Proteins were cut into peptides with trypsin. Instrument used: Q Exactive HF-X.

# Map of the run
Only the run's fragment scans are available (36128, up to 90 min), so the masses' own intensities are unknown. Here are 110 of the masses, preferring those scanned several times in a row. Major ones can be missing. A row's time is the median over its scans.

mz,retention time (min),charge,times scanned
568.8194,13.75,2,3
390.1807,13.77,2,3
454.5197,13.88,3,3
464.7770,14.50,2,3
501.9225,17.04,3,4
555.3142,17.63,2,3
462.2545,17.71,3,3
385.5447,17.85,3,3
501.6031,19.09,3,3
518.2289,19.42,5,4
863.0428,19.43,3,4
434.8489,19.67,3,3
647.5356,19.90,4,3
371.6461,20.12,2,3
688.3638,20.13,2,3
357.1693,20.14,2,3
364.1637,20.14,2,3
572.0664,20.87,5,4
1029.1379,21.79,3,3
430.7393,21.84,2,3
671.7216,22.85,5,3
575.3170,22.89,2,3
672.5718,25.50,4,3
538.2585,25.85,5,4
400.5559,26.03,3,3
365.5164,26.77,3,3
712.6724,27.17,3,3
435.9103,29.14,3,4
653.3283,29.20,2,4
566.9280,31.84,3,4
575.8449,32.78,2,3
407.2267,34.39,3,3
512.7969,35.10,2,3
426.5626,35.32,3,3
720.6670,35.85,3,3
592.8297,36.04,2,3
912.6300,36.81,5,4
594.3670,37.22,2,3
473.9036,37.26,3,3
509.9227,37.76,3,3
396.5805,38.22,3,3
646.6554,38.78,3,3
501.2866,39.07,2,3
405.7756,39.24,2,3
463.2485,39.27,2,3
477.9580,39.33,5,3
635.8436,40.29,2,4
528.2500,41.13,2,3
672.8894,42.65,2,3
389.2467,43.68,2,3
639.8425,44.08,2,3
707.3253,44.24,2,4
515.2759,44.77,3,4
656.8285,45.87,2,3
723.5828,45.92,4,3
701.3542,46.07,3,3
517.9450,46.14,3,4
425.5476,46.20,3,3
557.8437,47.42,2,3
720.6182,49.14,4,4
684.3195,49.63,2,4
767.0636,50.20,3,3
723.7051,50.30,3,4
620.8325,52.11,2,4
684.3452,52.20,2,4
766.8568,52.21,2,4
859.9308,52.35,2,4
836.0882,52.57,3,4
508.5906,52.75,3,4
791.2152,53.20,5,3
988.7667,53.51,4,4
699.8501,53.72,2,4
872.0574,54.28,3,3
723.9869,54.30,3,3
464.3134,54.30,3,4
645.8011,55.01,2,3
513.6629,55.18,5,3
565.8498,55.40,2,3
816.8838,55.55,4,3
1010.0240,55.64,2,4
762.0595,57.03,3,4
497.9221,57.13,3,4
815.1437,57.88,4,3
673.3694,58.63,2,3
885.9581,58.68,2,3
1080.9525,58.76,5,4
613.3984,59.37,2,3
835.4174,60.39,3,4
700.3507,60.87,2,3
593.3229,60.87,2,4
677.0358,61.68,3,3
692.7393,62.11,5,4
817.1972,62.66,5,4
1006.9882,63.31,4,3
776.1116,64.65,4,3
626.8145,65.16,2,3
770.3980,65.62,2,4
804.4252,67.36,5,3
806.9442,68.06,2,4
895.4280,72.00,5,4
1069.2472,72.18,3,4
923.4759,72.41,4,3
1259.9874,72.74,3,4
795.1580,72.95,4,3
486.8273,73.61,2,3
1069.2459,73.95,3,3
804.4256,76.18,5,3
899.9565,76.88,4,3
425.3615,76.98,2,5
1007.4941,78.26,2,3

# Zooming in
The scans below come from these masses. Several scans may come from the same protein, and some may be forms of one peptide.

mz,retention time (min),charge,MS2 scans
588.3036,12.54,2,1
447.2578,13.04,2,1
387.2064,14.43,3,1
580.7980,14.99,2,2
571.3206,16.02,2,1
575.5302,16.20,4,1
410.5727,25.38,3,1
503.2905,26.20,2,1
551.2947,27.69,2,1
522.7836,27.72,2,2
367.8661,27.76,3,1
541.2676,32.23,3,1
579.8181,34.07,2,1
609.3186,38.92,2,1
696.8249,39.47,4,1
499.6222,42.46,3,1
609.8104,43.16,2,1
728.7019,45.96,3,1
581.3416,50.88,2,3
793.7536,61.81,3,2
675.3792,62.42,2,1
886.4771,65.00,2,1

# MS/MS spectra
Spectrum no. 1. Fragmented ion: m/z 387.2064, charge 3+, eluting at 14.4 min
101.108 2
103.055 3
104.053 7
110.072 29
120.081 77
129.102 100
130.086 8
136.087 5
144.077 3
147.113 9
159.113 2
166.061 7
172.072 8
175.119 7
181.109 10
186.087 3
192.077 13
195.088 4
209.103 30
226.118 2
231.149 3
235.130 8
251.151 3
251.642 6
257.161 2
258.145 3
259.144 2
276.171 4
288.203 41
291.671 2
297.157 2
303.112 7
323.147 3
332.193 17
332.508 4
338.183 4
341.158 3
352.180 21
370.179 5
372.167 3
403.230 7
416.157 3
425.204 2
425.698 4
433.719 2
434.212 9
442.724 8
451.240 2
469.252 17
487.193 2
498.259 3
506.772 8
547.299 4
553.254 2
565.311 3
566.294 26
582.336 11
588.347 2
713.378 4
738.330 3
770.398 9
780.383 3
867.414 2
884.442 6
Assignment: FKNGMLHGQK [near certain]
Peak identities:
| m/z | ion |
|---|---|
| 147.113 | y1 |
| 332.193 | y3 |
| 469.252 | y4 |
| 235.130 | y4²⁺ |
| 582.336 | y5 |
| 291.671 | y5²⁺ |
| 713.378 | y6 |
| 770.398 | y7 |
| 884.442 | y8 |
| 442.724 | y8²⁺ |
| 506.772 | y9²⁺ |
| 338.183 | y9³⁺ |
| 276.171 | b2 |
| 129.102 | y1-H2O |
| 130.086 | y1-NH3 |
| 257.161 | y2-H2O |
| 258.145 | y2-NH3 |
| 451.240 | y4-H2O |
| 565.311 | y5-NH3 |
| 498.259 | y9-NH3²⁺ |
| 259.144 | b2-NH3 |
| 144.077 | internal-NG-CO |
| 172.072 | internal-NG |
| 186.087 | internal-GQ |
| 195.088 | internal-HG |
| 251.151 | internal-LH |
| 303.112 | internal-NGM |
| 323.147 | internal-HGQ |
| 101.108 | imm. K |
| 104.053 | imm. M |
| 110.072 | imm. H |
| 120.081 | imm. F |

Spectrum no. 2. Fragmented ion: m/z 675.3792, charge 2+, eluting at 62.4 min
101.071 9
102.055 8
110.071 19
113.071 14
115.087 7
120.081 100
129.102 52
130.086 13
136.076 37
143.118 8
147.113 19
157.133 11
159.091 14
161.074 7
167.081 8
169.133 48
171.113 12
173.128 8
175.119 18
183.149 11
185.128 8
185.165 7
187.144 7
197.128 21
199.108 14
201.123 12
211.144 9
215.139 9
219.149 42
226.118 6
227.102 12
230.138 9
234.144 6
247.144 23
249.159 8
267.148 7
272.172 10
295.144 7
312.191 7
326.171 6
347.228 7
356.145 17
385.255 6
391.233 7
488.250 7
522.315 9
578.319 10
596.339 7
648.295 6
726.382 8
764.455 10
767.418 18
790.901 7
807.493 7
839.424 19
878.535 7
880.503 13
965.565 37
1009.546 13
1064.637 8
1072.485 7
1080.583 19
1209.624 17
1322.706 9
Assignment: GMPVSAFTVILSK [very likely]
Peak identities:
| m/z | ion |
|---|---|
| 147.113 | y1 |
| 234.144 | y2 |
| 347.228 | y3 |
| 807.493 | y7 |
| 878.535 | y8 |
| 965.565 | y9 |
| 1064.637 | y10 |
| 129.102 | y1-H2O |
| 130.086 | y1-NH3 |
| 161.074 | a2 |
| 120.081 | imm. F |

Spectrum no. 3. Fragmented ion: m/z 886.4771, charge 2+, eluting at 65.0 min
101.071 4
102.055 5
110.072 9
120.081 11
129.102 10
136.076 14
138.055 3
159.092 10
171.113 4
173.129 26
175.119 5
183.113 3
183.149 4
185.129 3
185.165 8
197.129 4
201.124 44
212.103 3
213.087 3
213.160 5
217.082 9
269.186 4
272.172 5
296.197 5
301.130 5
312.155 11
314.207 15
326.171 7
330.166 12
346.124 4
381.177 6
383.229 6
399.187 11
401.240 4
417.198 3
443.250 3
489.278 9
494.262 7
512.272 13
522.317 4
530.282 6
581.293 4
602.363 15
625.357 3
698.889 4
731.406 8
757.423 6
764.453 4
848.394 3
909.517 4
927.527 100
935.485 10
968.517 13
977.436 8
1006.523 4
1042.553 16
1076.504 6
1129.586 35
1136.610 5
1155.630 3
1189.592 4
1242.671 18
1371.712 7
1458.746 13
Assignment: SLLSELSDPVELRVAGS [near certain]
Peak identities:
| m/z | ion |
|---|---|
| 489.278 | y5 |
| 602.363 | y6 |
| 731.406 | y7 |
| 927.527 | y9 |
| 1042.553 | y10 |
| 1129.586 | y11 |
| 1242.671 | y12 |
| 1371.712 | y13 |
| 1458.746 | y14 |
| 201.124 | b2 |
| 314.207 | b3 |
| 401.240 | b4 |
| 530.282 | b5 |
| 909.517 | y9-H2O |
| 183.113 | b2-H2O |
| 296.197 | b3-H2O |
| 383.229 | b4-H2O |
| 512.272 | b5-H2O |
| 625.357 | b6-H2O |
| 173.129 | a2 |
| 171.113 | internal-VA |
| 197.129 | internal-PV |
| 213.087 | internal-DP |
| 217.082 | internal-SE |
| 312.155 | internal-DPV |
| 326.171 | internal-PVE |
| 330.166 | internal-LSE |
| 399.187 | internal-SDPV |
| 417.198 | internal-SELS |
| 102.055 | imm. E |
Likely interfering peptide: VLTEDIYQPRAPSAEVEMTAYVILAHVTAQPAPNPEDLKR (5+), giving y1 175.119, b2 213.160, b4 443.250, y6 757.423, y8 968.517, y10 1136.610

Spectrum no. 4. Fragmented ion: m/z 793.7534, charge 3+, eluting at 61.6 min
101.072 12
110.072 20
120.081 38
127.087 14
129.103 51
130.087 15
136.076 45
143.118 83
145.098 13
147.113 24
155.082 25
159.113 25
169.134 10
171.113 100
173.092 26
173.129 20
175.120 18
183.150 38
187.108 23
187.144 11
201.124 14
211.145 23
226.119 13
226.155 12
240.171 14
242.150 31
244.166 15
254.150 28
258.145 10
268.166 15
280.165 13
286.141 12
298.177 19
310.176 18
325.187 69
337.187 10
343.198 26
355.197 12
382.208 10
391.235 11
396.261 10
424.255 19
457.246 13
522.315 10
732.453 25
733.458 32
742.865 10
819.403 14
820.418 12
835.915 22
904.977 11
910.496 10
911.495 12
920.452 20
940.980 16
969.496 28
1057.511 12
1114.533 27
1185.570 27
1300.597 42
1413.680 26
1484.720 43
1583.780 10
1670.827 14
Assignment: AVATVGPISVAIDAGHTSFQFYK [near certain]
Peak identities:
| m/z | ion |
|---|---|
| 147.113 | y1 |
| 310.176 | y2 |
| 457.246 | y3 |
| 819.403 | y6 |
| 920.452 | y7 |
| 1057.511 | y8 |
| 1114.533 | y9 |
| 1185.570 | y10 |
| 1300.597 | y11 |
| 1413.680 | y12 |
| 1484.720 | y13 |
| 742.865 | y13²⁺ |
| 1583.780 | y14 |
| 1670.827 | y15 |
| 835.915 | y15²⁺ |
| 940.980 | y17²⁺ |
| 969.496 | y18²⁺ |
| 171.113 | b2 |
| 242.150 | b3 |
| 343.198 | b4 |
| 129.103 | y1-H2O |
| 130.087 | y1-NH3 |
| 325.187 | b4-H2O |
| 424.255 | b5-H2O |
| 143.118 | a2 |
| 127.087 | internal-GP-CO |
| 145.098 | internal-AT-CO |
| 155.082 | internal-GP |
| 159.113 | internal-SV-CO |
| 173.092 | internal-AT |
| 173.129 | internal-TV-CO |
| 183.150 | internal-PI-CO |
| 187.108 | internal-SV |
| 201.124 | internal-TV |
| 211.145 | internal-PI |
| 254.150 | internal-VGP |
| 258.145 | internal-TVG |
| 268.166 | internal-GPI |
| 280.165 | internal-PIS-H2O |
| 298.177 | internal-PIS |
| 355.197 | internal-TVGP |
| 101.072 | imm. Q |
| 110.072 | imm. H |
| 120.081 | imm. F |
| 136.076 | imm. Y |

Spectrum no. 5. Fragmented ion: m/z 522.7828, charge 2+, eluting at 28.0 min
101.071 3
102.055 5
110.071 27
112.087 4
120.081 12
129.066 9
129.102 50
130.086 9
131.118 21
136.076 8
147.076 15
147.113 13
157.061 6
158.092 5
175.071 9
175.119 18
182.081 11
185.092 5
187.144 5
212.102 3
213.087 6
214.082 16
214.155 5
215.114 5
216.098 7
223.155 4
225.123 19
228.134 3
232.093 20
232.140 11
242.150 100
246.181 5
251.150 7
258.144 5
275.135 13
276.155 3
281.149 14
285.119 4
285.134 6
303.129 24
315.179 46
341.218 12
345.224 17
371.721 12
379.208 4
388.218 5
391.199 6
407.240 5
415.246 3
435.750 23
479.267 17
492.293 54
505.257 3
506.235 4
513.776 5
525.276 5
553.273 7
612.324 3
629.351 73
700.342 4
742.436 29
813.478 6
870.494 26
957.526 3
Assignment: SSGALHFLGR [near certain]
Peak identities:
| m/z | ion |
|---|---|
| 175.119 | y1 |
| 232.140 | y2 |
| 345.224 | y3 |
| 492.293 | y4 |
| 629.351 | y5 |
| 315.179 | y5²⁺ |
| 742.436 | y6 |
| 371.721 | y6²⁺ |
| 813.478 | y7 |
| 407.240 | y7²⁺ |
| 870.494 | y8 |
| 435.750 | y8²⁺ |
| 957.526 | y9 |
| 479.267 | y9²⁺ |
| 175.071 | b2 |
| 232.093 | b3 |
| 303.129 | b4 |
| 553.273 | b6 |
| 700.342 | b7 |
| 158.092 | y1-NH3 |
| 215.114 | y2-NH3 |
| 612.324 | y5-NH3 |
| 157.061 | b2-H2O |
| 214.082 | b3-H2O |
| 285.119 | b4-H2O |
| 147.076 | a2 |
| 275.135 | a4 |
| 525.276 | a6 |
| 513.776 | precursor-H2O²⁺ |
| 101.071 | internal-GA-CO |
| 129.066 | internal-GA |
| 216.098 | internal-SGA |
| 223.155 | internal-LH-CO |
| 242.150 | internal-GAL |
| 251.150 | internal-LH |
| 285.134 | internal-HF |
| 379.208 | internal-GALH |
| 110.071 | imm. H |
| 112.087 | imm. R-NH3 |
| 120.081 | imm. F |

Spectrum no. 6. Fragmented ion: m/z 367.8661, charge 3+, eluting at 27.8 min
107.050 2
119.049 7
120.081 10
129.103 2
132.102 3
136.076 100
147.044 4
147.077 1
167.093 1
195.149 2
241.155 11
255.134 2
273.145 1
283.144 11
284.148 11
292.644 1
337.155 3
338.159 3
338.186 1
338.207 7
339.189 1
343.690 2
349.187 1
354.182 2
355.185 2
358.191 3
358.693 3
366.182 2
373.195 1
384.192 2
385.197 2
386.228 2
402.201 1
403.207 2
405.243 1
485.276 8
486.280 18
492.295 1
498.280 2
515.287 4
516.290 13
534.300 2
Assignment: SSGALH(+57.02)FLGR [toss-up]
Peak identities:
| m/z | ion |
|---|---|
| 492.295 | y4 |
| 343.690 | y5²⁺ |
| 147.077 | a2 |
| 120.081 | imm. F |

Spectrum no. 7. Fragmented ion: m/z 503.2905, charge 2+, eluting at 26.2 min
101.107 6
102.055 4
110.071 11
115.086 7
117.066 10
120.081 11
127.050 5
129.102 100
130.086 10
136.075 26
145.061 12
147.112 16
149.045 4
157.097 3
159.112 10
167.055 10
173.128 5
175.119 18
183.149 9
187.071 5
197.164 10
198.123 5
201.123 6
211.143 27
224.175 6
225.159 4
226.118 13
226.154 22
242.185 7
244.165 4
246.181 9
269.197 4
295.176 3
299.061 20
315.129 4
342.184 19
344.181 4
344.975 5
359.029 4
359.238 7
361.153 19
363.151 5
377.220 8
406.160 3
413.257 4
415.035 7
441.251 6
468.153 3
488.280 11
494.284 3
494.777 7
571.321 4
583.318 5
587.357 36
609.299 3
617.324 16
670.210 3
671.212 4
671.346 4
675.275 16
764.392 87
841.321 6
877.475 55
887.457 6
Assignment: KLFEELAR [near certain]
Peak identities:
| m/z | ion |
|---|---|
| 175.119 | y1 |
| 359.238 | y3 |
| 488.280 | y4 |
| 617.324 | y5 |
| 764.392 | y6 |
| 877.475 | y7 |
| 242.185 | b2 |
| 224.175 | b2-H2O |
| 225.159 | b2-NH3 |
| 101.107 | a1 |
| 494.284 | precursor-H2O²⁺ |
| 494.777 | precursor-NH3²⁺ |
| 406.160 | internal-FEE |
| 102.055 | imm. E |
| 120.081 | imm. F |

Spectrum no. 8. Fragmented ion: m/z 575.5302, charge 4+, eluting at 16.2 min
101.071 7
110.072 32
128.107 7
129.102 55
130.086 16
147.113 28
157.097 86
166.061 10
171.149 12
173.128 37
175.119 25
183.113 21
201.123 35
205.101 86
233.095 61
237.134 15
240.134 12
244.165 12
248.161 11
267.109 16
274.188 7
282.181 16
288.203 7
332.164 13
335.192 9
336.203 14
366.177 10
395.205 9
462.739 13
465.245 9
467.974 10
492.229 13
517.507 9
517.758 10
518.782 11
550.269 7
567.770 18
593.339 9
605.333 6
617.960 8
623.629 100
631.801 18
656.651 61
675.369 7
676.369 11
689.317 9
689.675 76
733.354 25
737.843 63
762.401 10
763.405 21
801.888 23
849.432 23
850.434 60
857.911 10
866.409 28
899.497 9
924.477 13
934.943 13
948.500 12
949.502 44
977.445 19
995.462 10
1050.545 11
Assignment: TMVVHEKPDDLGRGGNEESTK [near certain]
Peak identities:
| m/z | ion |
|---|---|
| 147.113 | y1 |
| 248.161 | y2 |
| 335.192 | y3 |
| 631.801 | y12²⁺ |
| 689.317 | y13²⁺ |
| 737.843 | y14²⁺ |
| 492.229 | y14³⁺ |
| 801.888 | y15²⁺ |
| 866.409 | y16²⁺ |
| 934.943 | y17²⁺ |
| 623.629 | y17³⁺ |
| 656.651 | y18³⁺ |
| 689.675 | y19³⁺ |
| 517.507 | y19⁴⁺ |
| 733.354 | y20³⁺ |
| 550.269 | y20⁴⁺ |
| 233.095 | b2 |
| 332.164 | b3 |
| 129.102 | y1-H2O |
| 130.086 | y1-NH3 |
| 567.770 | b10-H2O²⁺ |
| 205.101 | a2 |
| 237.134 | internal-VH |
| 267.109 | internal-HE |
| 336.203 | internal-VVH |
| 366.177 | internal-VHE |
| 395.205 | internal-HEK |
| 465.245 | internal-VVHE |
| 110.072 | imm. H |
| 517.758 | y19⁴⁺ M+1 |

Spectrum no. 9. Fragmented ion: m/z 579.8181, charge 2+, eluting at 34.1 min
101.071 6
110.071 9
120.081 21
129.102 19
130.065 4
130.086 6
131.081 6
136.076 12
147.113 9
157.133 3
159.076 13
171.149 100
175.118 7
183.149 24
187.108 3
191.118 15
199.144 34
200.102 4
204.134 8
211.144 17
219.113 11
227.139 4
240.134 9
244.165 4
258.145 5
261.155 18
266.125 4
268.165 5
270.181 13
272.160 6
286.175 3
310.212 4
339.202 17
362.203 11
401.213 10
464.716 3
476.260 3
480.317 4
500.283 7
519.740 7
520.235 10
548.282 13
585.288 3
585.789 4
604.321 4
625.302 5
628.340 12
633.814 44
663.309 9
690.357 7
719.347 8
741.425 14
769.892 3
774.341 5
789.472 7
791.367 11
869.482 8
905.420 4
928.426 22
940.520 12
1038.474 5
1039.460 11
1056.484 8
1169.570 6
Assignment: AFAQLQVPER [near certain]
Peak identities:
| m/z | ion |
|---|---|
| 175.118 | y1 |
| 401.213 | y3 |
| 500.283 | y4 |
| 628.340 | y5 |
| 741.425 | y6 |
| 869.482 | y7 |
| 940.520 | y8 |
| 219.113 | b2 |
| 191.118 | a2 |
| 101.071 | imm. Q |
| 120.081 | imm. F |

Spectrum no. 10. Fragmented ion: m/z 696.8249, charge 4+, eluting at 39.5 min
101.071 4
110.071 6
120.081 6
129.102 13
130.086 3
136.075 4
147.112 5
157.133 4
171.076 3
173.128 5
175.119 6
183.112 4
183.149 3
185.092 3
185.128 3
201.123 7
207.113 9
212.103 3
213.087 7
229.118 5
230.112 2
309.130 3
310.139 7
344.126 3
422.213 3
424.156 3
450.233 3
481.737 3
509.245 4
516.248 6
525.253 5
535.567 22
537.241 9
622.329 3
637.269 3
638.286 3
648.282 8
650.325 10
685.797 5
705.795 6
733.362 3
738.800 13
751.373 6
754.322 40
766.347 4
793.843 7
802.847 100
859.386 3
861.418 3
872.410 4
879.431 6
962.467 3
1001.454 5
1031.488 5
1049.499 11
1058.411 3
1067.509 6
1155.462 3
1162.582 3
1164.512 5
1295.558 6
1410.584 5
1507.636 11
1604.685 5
Assignment: unassigned

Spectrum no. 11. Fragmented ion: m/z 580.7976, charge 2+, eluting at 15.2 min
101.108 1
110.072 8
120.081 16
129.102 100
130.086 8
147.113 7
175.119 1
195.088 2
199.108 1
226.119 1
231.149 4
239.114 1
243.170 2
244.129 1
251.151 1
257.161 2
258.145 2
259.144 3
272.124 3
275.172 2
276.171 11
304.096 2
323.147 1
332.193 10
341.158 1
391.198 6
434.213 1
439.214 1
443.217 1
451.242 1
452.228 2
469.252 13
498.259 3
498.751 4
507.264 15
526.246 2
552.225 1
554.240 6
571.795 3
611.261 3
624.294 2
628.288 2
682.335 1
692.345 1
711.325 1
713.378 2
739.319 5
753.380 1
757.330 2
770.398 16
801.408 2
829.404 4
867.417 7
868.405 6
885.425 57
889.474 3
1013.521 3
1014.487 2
Against scan 1, this peptide measures about 0.98 Da heavier. The peaks in common include scan 1's b2, y1, y3, y4, y6 and y7. Shifted by that mass, divided by the ion's charge: scan 1's y8 to 885.425, y8²⁺ to 443.217, y9²⁺ to 507.264.
Assignment: FKN(+0.98)GMLHGQK [near certain]
Peak identities:
| m/z | ion |
|---|---|
| 147.113 | y1 |
| 275.172 | y2 |
| 332.193 | y3 |
| 469.252 | y4 |
| 713.378 | y6 |
| 770.398 | y7 |
| 885.425 | y8 |
| 443.217 | y8²⁺ |
| 1013.521 | y9 |
| 507.264 | y9²⁺ |
| 276.171 | b2 |
| 391.198 | b3 |
| 692.345 | b6 |
| 829.404 | b7 |
| 1014.487 | b9 |
| 129.102 | y1-H2O |
| 130.086 | y1-NH3 |
| 257.161 | y2-H2O |
| 258.145 | y2-NH3 |
| 451.242 | y4-H2O |
| 452.228 | y4-NH3 |
| 498.751 | y9-NH3²⁺ |
| 259.144 | b2-NH3 |
| 801.408 | a7 |
| 571.795 | precursor-H2O²⁺ |
| 195.088 | internal-HG |
| 244.129 | internal-KN(+0.98) |
| 251.151 | internal-LH |
| 304.096 | internal-N(+0.98)GM |
| 323.147 | internal-HGQ |
| 439.214 | internal-GMLH |
| 101.108 | imm. K |
| 110.072 | imm. H |
| 120.081 | imm. F |

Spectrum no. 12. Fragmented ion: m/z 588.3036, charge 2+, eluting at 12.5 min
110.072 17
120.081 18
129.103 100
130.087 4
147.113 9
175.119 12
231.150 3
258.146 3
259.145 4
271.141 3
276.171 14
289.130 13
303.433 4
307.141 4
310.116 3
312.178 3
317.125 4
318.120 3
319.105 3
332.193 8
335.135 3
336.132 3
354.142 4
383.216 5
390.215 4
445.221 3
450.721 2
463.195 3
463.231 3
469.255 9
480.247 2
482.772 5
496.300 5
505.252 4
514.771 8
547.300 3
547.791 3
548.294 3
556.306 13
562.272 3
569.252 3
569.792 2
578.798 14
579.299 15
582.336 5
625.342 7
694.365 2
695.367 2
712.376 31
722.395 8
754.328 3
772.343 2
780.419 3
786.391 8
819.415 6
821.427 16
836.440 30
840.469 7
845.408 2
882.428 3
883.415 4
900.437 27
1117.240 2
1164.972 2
Against scan 1, the neutral mass is about 16.00 Da heavier. The peaks in common include scan 1's b2, y1, y3, y4 and y5. Shifted by that mass, divided by the ion's charge: that scan's y7 to 786.391, y8 to 900.437, y8²⁺ to 450.721, y9²⁺ to 514.771.
Assignment: FKNGM(+15.99)LHGQK [near certain]
Peak identities:
| m/z | ion |
|---|---|
| 147.113 | y1 |
| 332.193 | y3 |
| 469.255 | y4 |
| 582.336 | y5 |
| 786.391 | y7 |
| 900.437 | y8 |
| 450.721 | y8²⁺ |
| 514.771 | y9²⁺ |
| 276.171 | b2 |
| 390.215 | b3 |
| 129.103 | y1-H2O |
| 130.087 | y1-NH3 |
| 258.146 | y2-NH3 |
| 722.395 | y7-CH4SO |
| 836.440 | y8-CH4SO |
| 482.772 | y9-CH4SO²⁺ |
| 259.145 | b2-NH3 |
| 289.130 | b5-NH3²⁺ |
| 780.419 | b7-CH4SO |
| 556.306 | precursor-CH4SO²⁺ |
| 579.299 | precursor-H2O²⁺ |
| 319.105 | internal-NGM(+15.99) |
| 110.072 | imm. H |
| 120.081 | imm. F |

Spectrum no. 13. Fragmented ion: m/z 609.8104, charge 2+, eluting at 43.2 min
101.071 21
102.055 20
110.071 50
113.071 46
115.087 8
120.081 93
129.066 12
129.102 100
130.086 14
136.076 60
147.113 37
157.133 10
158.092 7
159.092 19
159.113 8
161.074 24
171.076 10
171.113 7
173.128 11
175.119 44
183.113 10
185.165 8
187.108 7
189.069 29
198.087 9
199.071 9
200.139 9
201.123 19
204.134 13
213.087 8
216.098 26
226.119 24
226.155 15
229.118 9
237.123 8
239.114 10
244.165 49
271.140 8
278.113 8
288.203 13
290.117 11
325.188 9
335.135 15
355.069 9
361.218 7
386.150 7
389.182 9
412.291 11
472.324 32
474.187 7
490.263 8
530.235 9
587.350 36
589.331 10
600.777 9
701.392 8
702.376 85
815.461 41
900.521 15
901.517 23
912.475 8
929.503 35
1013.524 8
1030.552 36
Assignment: GMTNIN(+0.98)DALLR [near certain]
Peak identities:
| m/z | ion |
|---|---|
| 175.119 | y1 |
| 288.203 | y2 |
| 472.324 | y4 |
| 587.350 | y5 |
| 702.376 | y6 |
| 815.461 | y7 |
| 929.503 | y8 |
| 1030.552 | y9 |
| 189.069 | b2 |
| 290.117 | b3 |
| 158.092 | y1-NH3 |
| 912.475 | y8-NH3 |
| 1013.524 | y9-NH3 |
| 386.150 | b4-H2O |
| 161.074 | a2 |

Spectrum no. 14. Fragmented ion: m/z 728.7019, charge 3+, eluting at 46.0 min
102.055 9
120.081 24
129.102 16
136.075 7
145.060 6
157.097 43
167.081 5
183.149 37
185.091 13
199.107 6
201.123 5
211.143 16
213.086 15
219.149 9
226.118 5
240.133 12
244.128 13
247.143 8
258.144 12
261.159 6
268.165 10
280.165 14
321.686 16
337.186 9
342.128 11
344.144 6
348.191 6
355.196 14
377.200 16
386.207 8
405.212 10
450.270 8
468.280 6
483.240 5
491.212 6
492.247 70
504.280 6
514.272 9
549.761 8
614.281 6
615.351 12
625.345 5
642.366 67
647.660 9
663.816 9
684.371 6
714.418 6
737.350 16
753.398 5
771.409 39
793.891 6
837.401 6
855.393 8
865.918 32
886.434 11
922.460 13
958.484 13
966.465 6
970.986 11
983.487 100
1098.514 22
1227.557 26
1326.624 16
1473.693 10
Assignment: VGSPLGSLFVEDPDEPQNRK [near certain]
Peak identities:
| m/z | ion |
|---|---|
| 642.366 | y5 |
| 321.686 | y5²⁺ |
| 771.409 | y6 |
| 386.207 | y6²⁺ |
| 886.434 | y7 |
| 983.487 | y8 |
| 492.247 | y8²⁺ |
| 1098.514 | y9 |
| 549.761 | y9²⁺ |
| 1227.557 | y10 |
| 614.281 | y10²⁺ |
| 1326.624 | y11 |
| 663.816 | y11²⁺ |
| 1473.693 | y12 |
| 737.350 | y12²⁺ |
| 793.891 | y13²⁺ |
| 837.401 | y14²⁺ |
| 865.918 | y15²⁺ |
| 922.460 | y16²⁺ |
| 970.986 | y17²⁺ |
| 647.660 | y17³⁺ |
| 157.097 | b2 |
| 244.128 | b3 |
| 625.345 | y5-NH3 |
| 753.398 | y6-H2O |
| 377.200 | y6-H2O²⁺ |
| 966.465 | y8-NH3 |
| 483.240 | y8-H2O²⁺ |
| 226.118 | b3-H2O |
| 129.102 | a2 |
| 145.060 | internal-GS |
| 167.081 | internal-SP-H2O |
| 183.149 | internal-PL-CO |
| 185.091 | internal-SP |
| 201.123 | internal-SL |
| 211.143 | internal-PL |
| 213.086 | internal-DP |
| 219.149 | internal-FV-CO |
| 240.133 | internal-LGS-H2O |
| 247.143 | internal-FV |
| 258.144 | internal-LGS |
| 261.159 | internal-LF |
| 268.165 | internal-PLG |
| 342.128 | internal-EDP |
| 344.144 | internal-VED |
| 348.191 | internal-SLF |
| 355.196 | internal-GSPL |
| 405.212 | internal-GSLF |
| 468.280 | internal-PLGSL |
| 491.212 | internal-FVED |
| 615.351 | internal-PLGSLF |
| 102.055 | imm. E |
| 120.081 | imm. F |

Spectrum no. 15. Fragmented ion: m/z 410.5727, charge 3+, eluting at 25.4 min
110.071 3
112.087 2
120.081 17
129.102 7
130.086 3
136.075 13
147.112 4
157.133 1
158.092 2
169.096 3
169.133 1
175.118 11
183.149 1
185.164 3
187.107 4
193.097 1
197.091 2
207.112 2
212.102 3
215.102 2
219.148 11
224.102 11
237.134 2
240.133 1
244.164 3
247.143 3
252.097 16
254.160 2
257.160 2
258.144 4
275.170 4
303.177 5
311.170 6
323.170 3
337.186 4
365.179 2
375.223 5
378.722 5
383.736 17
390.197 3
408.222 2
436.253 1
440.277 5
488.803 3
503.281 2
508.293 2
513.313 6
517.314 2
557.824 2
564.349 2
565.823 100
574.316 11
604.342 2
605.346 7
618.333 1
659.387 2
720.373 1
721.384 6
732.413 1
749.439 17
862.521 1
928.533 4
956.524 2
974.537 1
Assignment: VD(-18.01)GPLPRPQLR [very likely]
Peak identities:
| m/z | ion |
|---|---|
| 175.118 | y1 |
| 513.313 | y4 |
| 257.160 | y4²⁺ |
| 383.736 | y6²⁺ |
| 440.277 | y7²⁺ |
| 488.803 | y8²⁺ |
| 517.314 | y9²⁺ |
| 565.823 | y10²⁺ |
| 197.091 | b2 |
| 158.092 | y1-NH3 |
| 749.439 | y6-NH3 |
| 375.223 | y6-NH3²⁺ |
| 862.521 | y7-NH3 |
| 169.096 | a2 |
| 252.097 | internal-D(-18.01)GP |
| 254.160 | internal-PR |
| 365.179 | internal-D(-18.01)GPL |
| 112.087 | imm. R-NH3 |

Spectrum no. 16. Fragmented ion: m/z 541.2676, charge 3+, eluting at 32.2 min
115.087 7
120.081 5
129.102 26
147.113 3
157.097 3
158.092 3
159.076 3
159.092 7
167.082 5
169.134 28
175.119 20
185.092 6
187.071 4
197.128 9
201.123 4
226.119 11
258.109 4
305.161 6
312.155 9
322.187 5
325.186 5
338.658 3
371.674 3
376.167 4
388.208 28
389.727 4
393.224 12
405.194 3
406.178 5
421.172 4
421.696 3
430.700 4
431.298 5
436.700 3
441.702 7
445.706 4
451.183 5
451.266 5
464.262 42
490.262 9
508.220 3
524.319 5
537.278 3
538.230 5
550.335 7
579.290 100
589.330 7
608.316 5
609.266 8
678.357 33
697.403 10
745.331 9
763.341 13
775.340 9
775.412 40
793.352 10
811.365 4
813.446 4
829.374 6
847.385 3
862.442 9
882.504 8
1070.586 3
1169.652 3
Assignment: WK(+162.05)DAPSPVDAAFR [very likely]
Peak identities:
| m/z | ion |
|---|---|
| 175.119 | y1 |
| 322.187 | y2 |
| 393.224 | y3 |
| 464.262 | y4 |
| 579.290 | y5 |
| 678.357 | y6 |
| 775.412 | y7 |
| 388.208 | y7²⁺ |
| 862.442 | y8 |
| 847.385 | b6 |
| 158.092 | y1-NH3 |
| 305.161 | y2-NH3 |
| 371.674 | b5-H2O²⁺ |
| 829.374 | b6-H2O |
| 157.097 | internal-PS-CO |
| 159.076 | internal-DA-CO |
| 167.082 | internal-PS-H2O |
| 169.134 | internal-PV-CO |
| 185.092 | internal-PS |
| 187.071 | internal-DA |
| 197.128 | internal-PV |
| 258.109 | internal-DAA |
| 312.155 | internal-PVD |
| 120.081 | imm. F |
| 159.092 | imm. W |

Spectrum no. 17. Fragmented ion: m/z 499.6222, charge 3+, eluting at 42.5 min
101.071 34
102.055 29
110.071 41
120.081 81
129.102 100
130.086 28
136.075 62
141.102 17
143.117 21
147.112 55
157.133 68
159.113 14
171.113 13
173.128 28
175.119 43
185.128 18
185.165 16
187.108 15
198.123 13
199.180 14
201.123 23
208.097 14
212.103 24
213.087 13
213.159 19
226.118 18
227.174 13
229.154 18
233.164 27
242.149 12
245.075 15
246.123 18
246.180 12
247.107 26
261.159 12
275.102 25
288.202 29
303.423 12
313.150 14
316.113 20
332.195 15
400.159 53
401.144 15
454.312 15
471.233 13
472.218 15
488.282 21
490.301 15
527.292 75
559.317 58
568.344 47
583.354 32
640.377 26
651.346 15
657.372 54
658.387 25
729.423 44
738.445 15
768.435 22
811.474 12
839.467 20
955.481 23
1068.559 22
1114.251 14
Assignment: RVAAELQAVAAELR [near certain]
Peak identities:
| m/z | ion |
|---|---|
| 175.119 | y1 |
| 288.202 | y2 |
| 488.282 | y4 |
| 559.317 | y5 |
| 658.387 | y6 |
| 729.423 | y7 |
| 527.292 | b5 |
| 640.377 | b6 |
| 768.435 | b7 |
| 839.467 | b8 |
| 811.474 | a8 |
| 242.149 | internal-VAA |
| 101.071 | imm. Q |
| 102.055 | imm. E |

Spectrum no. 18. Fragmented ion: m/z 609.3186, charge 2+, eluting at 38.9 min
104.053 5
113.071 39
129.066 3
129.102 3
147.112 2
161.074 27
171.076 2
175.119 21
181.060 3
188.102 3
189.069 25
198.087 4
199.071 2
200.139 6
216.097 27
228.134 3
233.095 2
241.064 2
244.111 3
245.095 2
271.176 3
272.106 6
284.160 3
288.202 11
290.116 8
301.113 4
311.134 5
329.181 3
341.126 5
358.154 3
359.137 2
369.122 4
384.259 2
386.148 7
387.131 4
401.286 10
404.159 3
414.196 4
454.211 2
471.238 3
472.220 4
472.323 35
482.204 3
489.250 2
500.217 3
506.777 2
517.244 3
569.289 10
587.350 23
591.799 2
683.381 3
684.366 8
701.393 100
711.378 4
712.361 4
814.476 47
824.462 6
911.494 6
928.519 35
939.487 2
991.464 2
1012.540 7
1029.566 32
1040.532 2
Relative to scan 13, this peptide measures about 0.98 Da lighter. The peaks in common include scan 13's b2, b3, y1, y2, y4 and y5. Moved by the same mass: that scan's y6 to 701.393, y7 to 814.476, y8 to 928.519, y9 to 1029.566.
Assignment: GMTNINDALLR [near certain]
Peak identities:
| m/z | ion |
|---|---|
| 175.119 | y1 |
| 288.202 | y2 |
| 401.286 | y3 |
| 472.323 | y4 |
| 587.350 | y5 |
| 701.393 | y6 |
| 814.476 | y7 |
| 928.519 | y8 |
| 1029.566 | y9 |
| 189.069 | b2 |
| 290.116 | b3 |
| 404.159 | b4 |
| 517.244 | b5 |
| 271.176 | y2-NH3 |
| 384.259 | y3-NH3 |
| 683.381 | y6-H2O |
| 684.366 | y6-NH3 |
| 911.494 | y8-NH3 |
| 1012.540 | y9-NH3 |
| 506.777 | y9-NH3²⁺ |
| 272.106 | b3-H2O |
| 386.148 | b4-H2O |
| 387.131 | b4-NH3 |
| 500.217 | b5-NH3 |
| 161.074 | a2 |
| 489.250 | a5 |
| 188.102 | internal-TN-CO |
| 198.087 | internal-TN-H2O |
| 200.139 | internal-NI-CO |
| 216.097 | internal-TN |
| 228.134 | internal-NI |
| 233.095 | internal-MT |
| 301.113 | internal-NDA |
| 329.181 | internal-TNI |
| 414.196 | internal-INDA |
| 104.053 | imm. M |

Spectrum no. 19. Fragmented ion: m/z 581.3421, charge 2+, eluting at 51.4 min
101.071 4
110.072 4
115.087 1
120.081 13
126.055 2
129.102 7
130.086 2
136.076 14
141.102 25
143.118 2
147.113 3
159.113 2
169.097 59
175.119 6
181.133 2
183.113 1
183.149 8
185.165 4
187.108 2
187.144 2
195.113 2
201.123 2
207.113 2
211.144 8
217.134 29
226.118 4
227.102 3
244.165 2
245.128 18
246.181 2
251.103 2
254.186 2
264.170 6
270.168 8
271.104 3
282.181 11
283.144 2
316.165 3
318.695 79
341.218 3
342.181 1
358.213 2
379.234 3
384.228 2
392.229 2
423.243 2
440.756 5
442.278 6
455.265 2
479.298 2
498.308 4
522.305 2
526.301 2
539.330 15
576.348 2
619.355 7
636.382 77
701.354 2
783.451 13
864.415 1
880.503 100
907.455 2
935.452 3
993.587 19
Assignment: APLPFPPPGLR [near certain]
Peak identities:
| m/z | ion |
|---|---|
| 175.119 | y1 |
| 442.278 | y4 |
| 539.330 | y5 |
| 270.168 | y5²⁺ |
| 636.382 | y6 |
| 318.695 | y6²⁺ |
| 783.451 | y7 |
| 392.229 | y7²⁺ |
| 880.503 | y8 |
| 440.756 | y8²⁺ |
| 993.587 | y9 |
| 169.097 | b2 |
| 282.181 | b3 |
| 379.234 | b4 |
| 526.301 | b5 |
| 522.305 | y5-NH3 |
| 619.355 | y6-NH3 |
| 264.170 | b3-H2O |
| 141.102 | a2 |
| 254.186 | a3 |
| 498.308 | a5 |
| 183.149 | internal-PL-CO |
| 195.113 | internal-PP |
| 211.144 | internal-PL |
| 217.134 | internal-PF-CO |
| 245.128 | internal-PF |
| 342.181 | internal-PFP |
| 358.213 | internal-LPF |
| 455.265 | internal-PLPF |
| 120.081 | imm. F |

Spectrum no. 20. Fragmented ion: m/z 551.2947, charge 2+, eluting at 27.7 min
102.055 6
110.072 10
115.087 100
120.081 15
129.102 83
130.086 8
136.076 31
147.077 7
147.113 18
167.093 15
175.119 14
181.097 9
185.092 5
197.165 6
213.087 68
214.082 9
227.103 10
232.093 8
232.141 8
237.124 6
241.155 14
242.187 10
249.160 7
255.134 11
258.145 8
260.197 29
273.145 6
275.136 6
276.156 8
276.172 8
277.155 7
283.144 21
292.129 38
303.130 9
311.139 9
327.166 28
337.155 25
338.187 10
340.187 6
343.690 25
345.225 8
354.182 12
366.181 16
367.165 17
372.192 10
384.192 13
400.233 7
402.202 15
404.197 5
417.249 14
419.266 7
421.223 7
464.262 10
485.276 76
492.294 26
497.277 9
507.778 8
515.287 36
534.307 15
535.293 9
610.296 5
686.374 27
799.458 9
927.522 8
Against scan 5, this peptide measures about 57.02 Da heavier. Recurring here: that scan's b3, b4, y1, y2, y3 and y4. Moved by the same mass, divided by the ion's charge: that scan's b6 to 610.296, y5 to 686.374, y5²⁺ to 343.690, y6 to 799.458, y6²⁺ to 400.233.
Assignment: SSGALH(+57.02)FLGR [very likely]
Peak identities:
| m/z | ion |
|---|---|
| 175.119 | y1 |
| 232.141 | y2 |
| 345.225 | y3 |
| 492.294 | y4 |
| 686.374 | y5 |
| 343.690 | y5²⁺ |
| 799.458 | y6 |
| 400.233 | y6²⁺ |
| 927.522 | y8 |
| 464.262 | y8²⁺ |
| 507.778 | y9²⁺ |
| 232.093 | b3 |
| 303.130 | b4 |
| 610.296 | b6 |
| 214.082 | b3-H2O |
| 147.077 | a2 |
| 275.136 | a4 |
| 110.072 | imm. H |
| 120.081 | imm. F |

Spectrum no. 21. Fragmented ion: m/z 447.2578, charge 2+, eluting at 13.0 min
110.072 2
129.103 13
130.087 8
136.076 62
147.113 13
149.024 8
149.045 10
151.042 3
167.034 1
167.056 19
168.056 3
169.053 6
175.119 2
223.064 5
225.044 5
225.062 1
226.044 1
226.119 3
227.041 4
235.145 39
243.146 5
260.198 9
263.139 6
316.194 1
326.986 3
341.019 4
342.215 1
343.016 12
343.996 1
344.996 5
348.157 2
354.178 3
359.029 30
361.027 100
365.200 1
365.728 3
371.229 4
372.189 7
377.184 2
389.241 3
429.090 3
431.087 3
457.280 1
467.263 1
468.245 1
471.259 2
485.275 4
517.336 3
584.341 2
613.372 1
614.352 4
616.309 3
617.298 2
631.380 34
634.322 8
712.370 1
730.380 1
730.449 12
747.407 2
Assignment: YVNKEIK [near certain]
Peak identities:
| m/z | ion |
|---|---|
| 147.113 | y1 |
| 260.198 | y2 |
| 389.241 | y3 |
| 517.336 | y4 |
| 631.380 | y5 |
| 316.194 | y5²⁺ |
| 730.449 | y6 |
| 365.728 | y6²⁺ |
| 263.139 | b2 |
| 377.184 | b3 |
| 634.322 | b5 |
| 747.407 | b6 |
| 129.103 | y1-H2O |
| 130.087 | y1-NH3 |
| 371.229 | y3-H2O |
| 613.372 | y5-H2O |
| 614.352 | y5-NH3 |
| 616.309 | b5-H2O |
| 617.298 | b5-NH3 |
| 730.380 | b6-NH3 |
| 365.200 | b6-H2O²⁺ |
| 235.145 | a2 |
| 243.146 | internal-NK |
| 342.215 | internal-VNK |
| 354.178 | internal-NKE-H2O |
| 372.189 | internal-NKE |
| 471.259 | internal-VNKE |
| 485.275 | internal-NKEI |
| 136.076 | imm. Y |

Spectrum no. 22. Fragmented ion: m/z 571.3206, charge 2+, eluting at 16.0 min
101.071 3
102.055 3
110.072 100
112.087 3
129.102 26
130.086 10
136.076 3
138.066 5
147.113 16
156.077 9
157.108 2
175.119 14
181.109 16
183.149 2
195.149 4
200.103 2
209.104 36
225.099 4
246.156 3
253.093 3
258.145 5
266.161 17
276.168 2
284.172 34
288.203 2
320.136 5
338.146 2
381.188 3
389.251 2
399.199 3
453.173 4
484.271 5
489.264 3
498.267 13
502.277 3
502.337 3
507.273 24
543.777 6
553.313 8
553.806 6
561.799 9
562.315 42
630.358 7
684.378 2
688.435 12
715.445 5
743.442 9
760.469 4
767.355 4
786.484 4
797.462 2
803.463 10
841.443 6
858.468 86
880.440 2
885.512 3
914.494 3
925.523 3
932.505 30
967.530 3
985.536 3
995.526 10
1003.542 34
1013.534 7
Assignment: RSITTALDHK [near certain]
Peak identities:
| m/z | ion |
|---|---|
| 147.113 | y1 |
| 284.172 | y2 |
| 399.199 | y3 |
| 985.536 | y9 |
| 630.358 | b6 |
| 743.442 | b7 |
| 858.468 | b8 |
| 995.526 | b9 |
| 498.267 | b9²⁺ |
| 129.102 | y1-H2O |
| 130.086 | y1-NH3 |
| 266.161 | y2-H2O |
| 381.188 | y3-H2O |
| 967.530 | y9-H2O |
| 841.443 | b8-NH3 |
| 489.264 | b9-H2O²⁺ |
| 715.445 | a7 |
| 562.315 | precursor-H2O²⁺ |
| 225.099 | internal-DH-CO |
| 253.093 | internal-DH |
| 110.072 | imm. H |
| 112.087 | imm. R-NH3 |

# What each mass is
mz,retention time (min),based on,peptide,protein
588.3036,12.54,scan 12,FKNGM(+15.99)LHGQK,-
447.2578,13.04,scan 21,YVNKEIK,-
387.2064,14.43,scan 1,FKNGMLHGQK,-
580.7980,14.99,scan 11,FKN(+0.98)GMLHGQK,-
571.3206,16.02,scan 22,RSITTALDHK,-
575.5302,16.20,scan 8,TMVVHEKPDDLGRGGNEESTK,-
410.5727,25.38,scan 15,VD(-18.01)GPLPRPQLR,-
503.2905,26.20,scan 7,KLFEELAR,-
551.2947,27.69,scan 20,SSGALH(+57.02)FLGR,-
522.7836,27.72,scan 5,SSGALHFLGR,-
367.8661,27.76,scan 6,SSGALH(+57.02)FLGR (only a guess),-
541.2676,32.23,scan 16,WK(+162.05)DAPSPVDAAFR,-
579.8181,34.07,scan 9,AFAQLQVPER,-
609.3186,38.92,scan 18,GMTNINDALLR,-
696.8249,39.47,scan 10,unknown,-
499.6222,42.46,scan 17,RVAAELQAVAAELR,-
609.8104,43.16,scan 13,GMTNIN(+0.98)DALLR,-
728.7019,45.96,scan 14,VGSPLGSLFVEDPDEPQNRK,-
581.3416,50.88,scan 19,APLPFPPPGLR,-
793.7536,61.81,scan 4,AVATVGPISVAIDAGHTSFQFYK,-
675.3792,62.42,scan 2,GMPVSAFTVILSK,COL10A1
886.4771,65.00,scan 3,SLLSELSDPVELRVAGS,-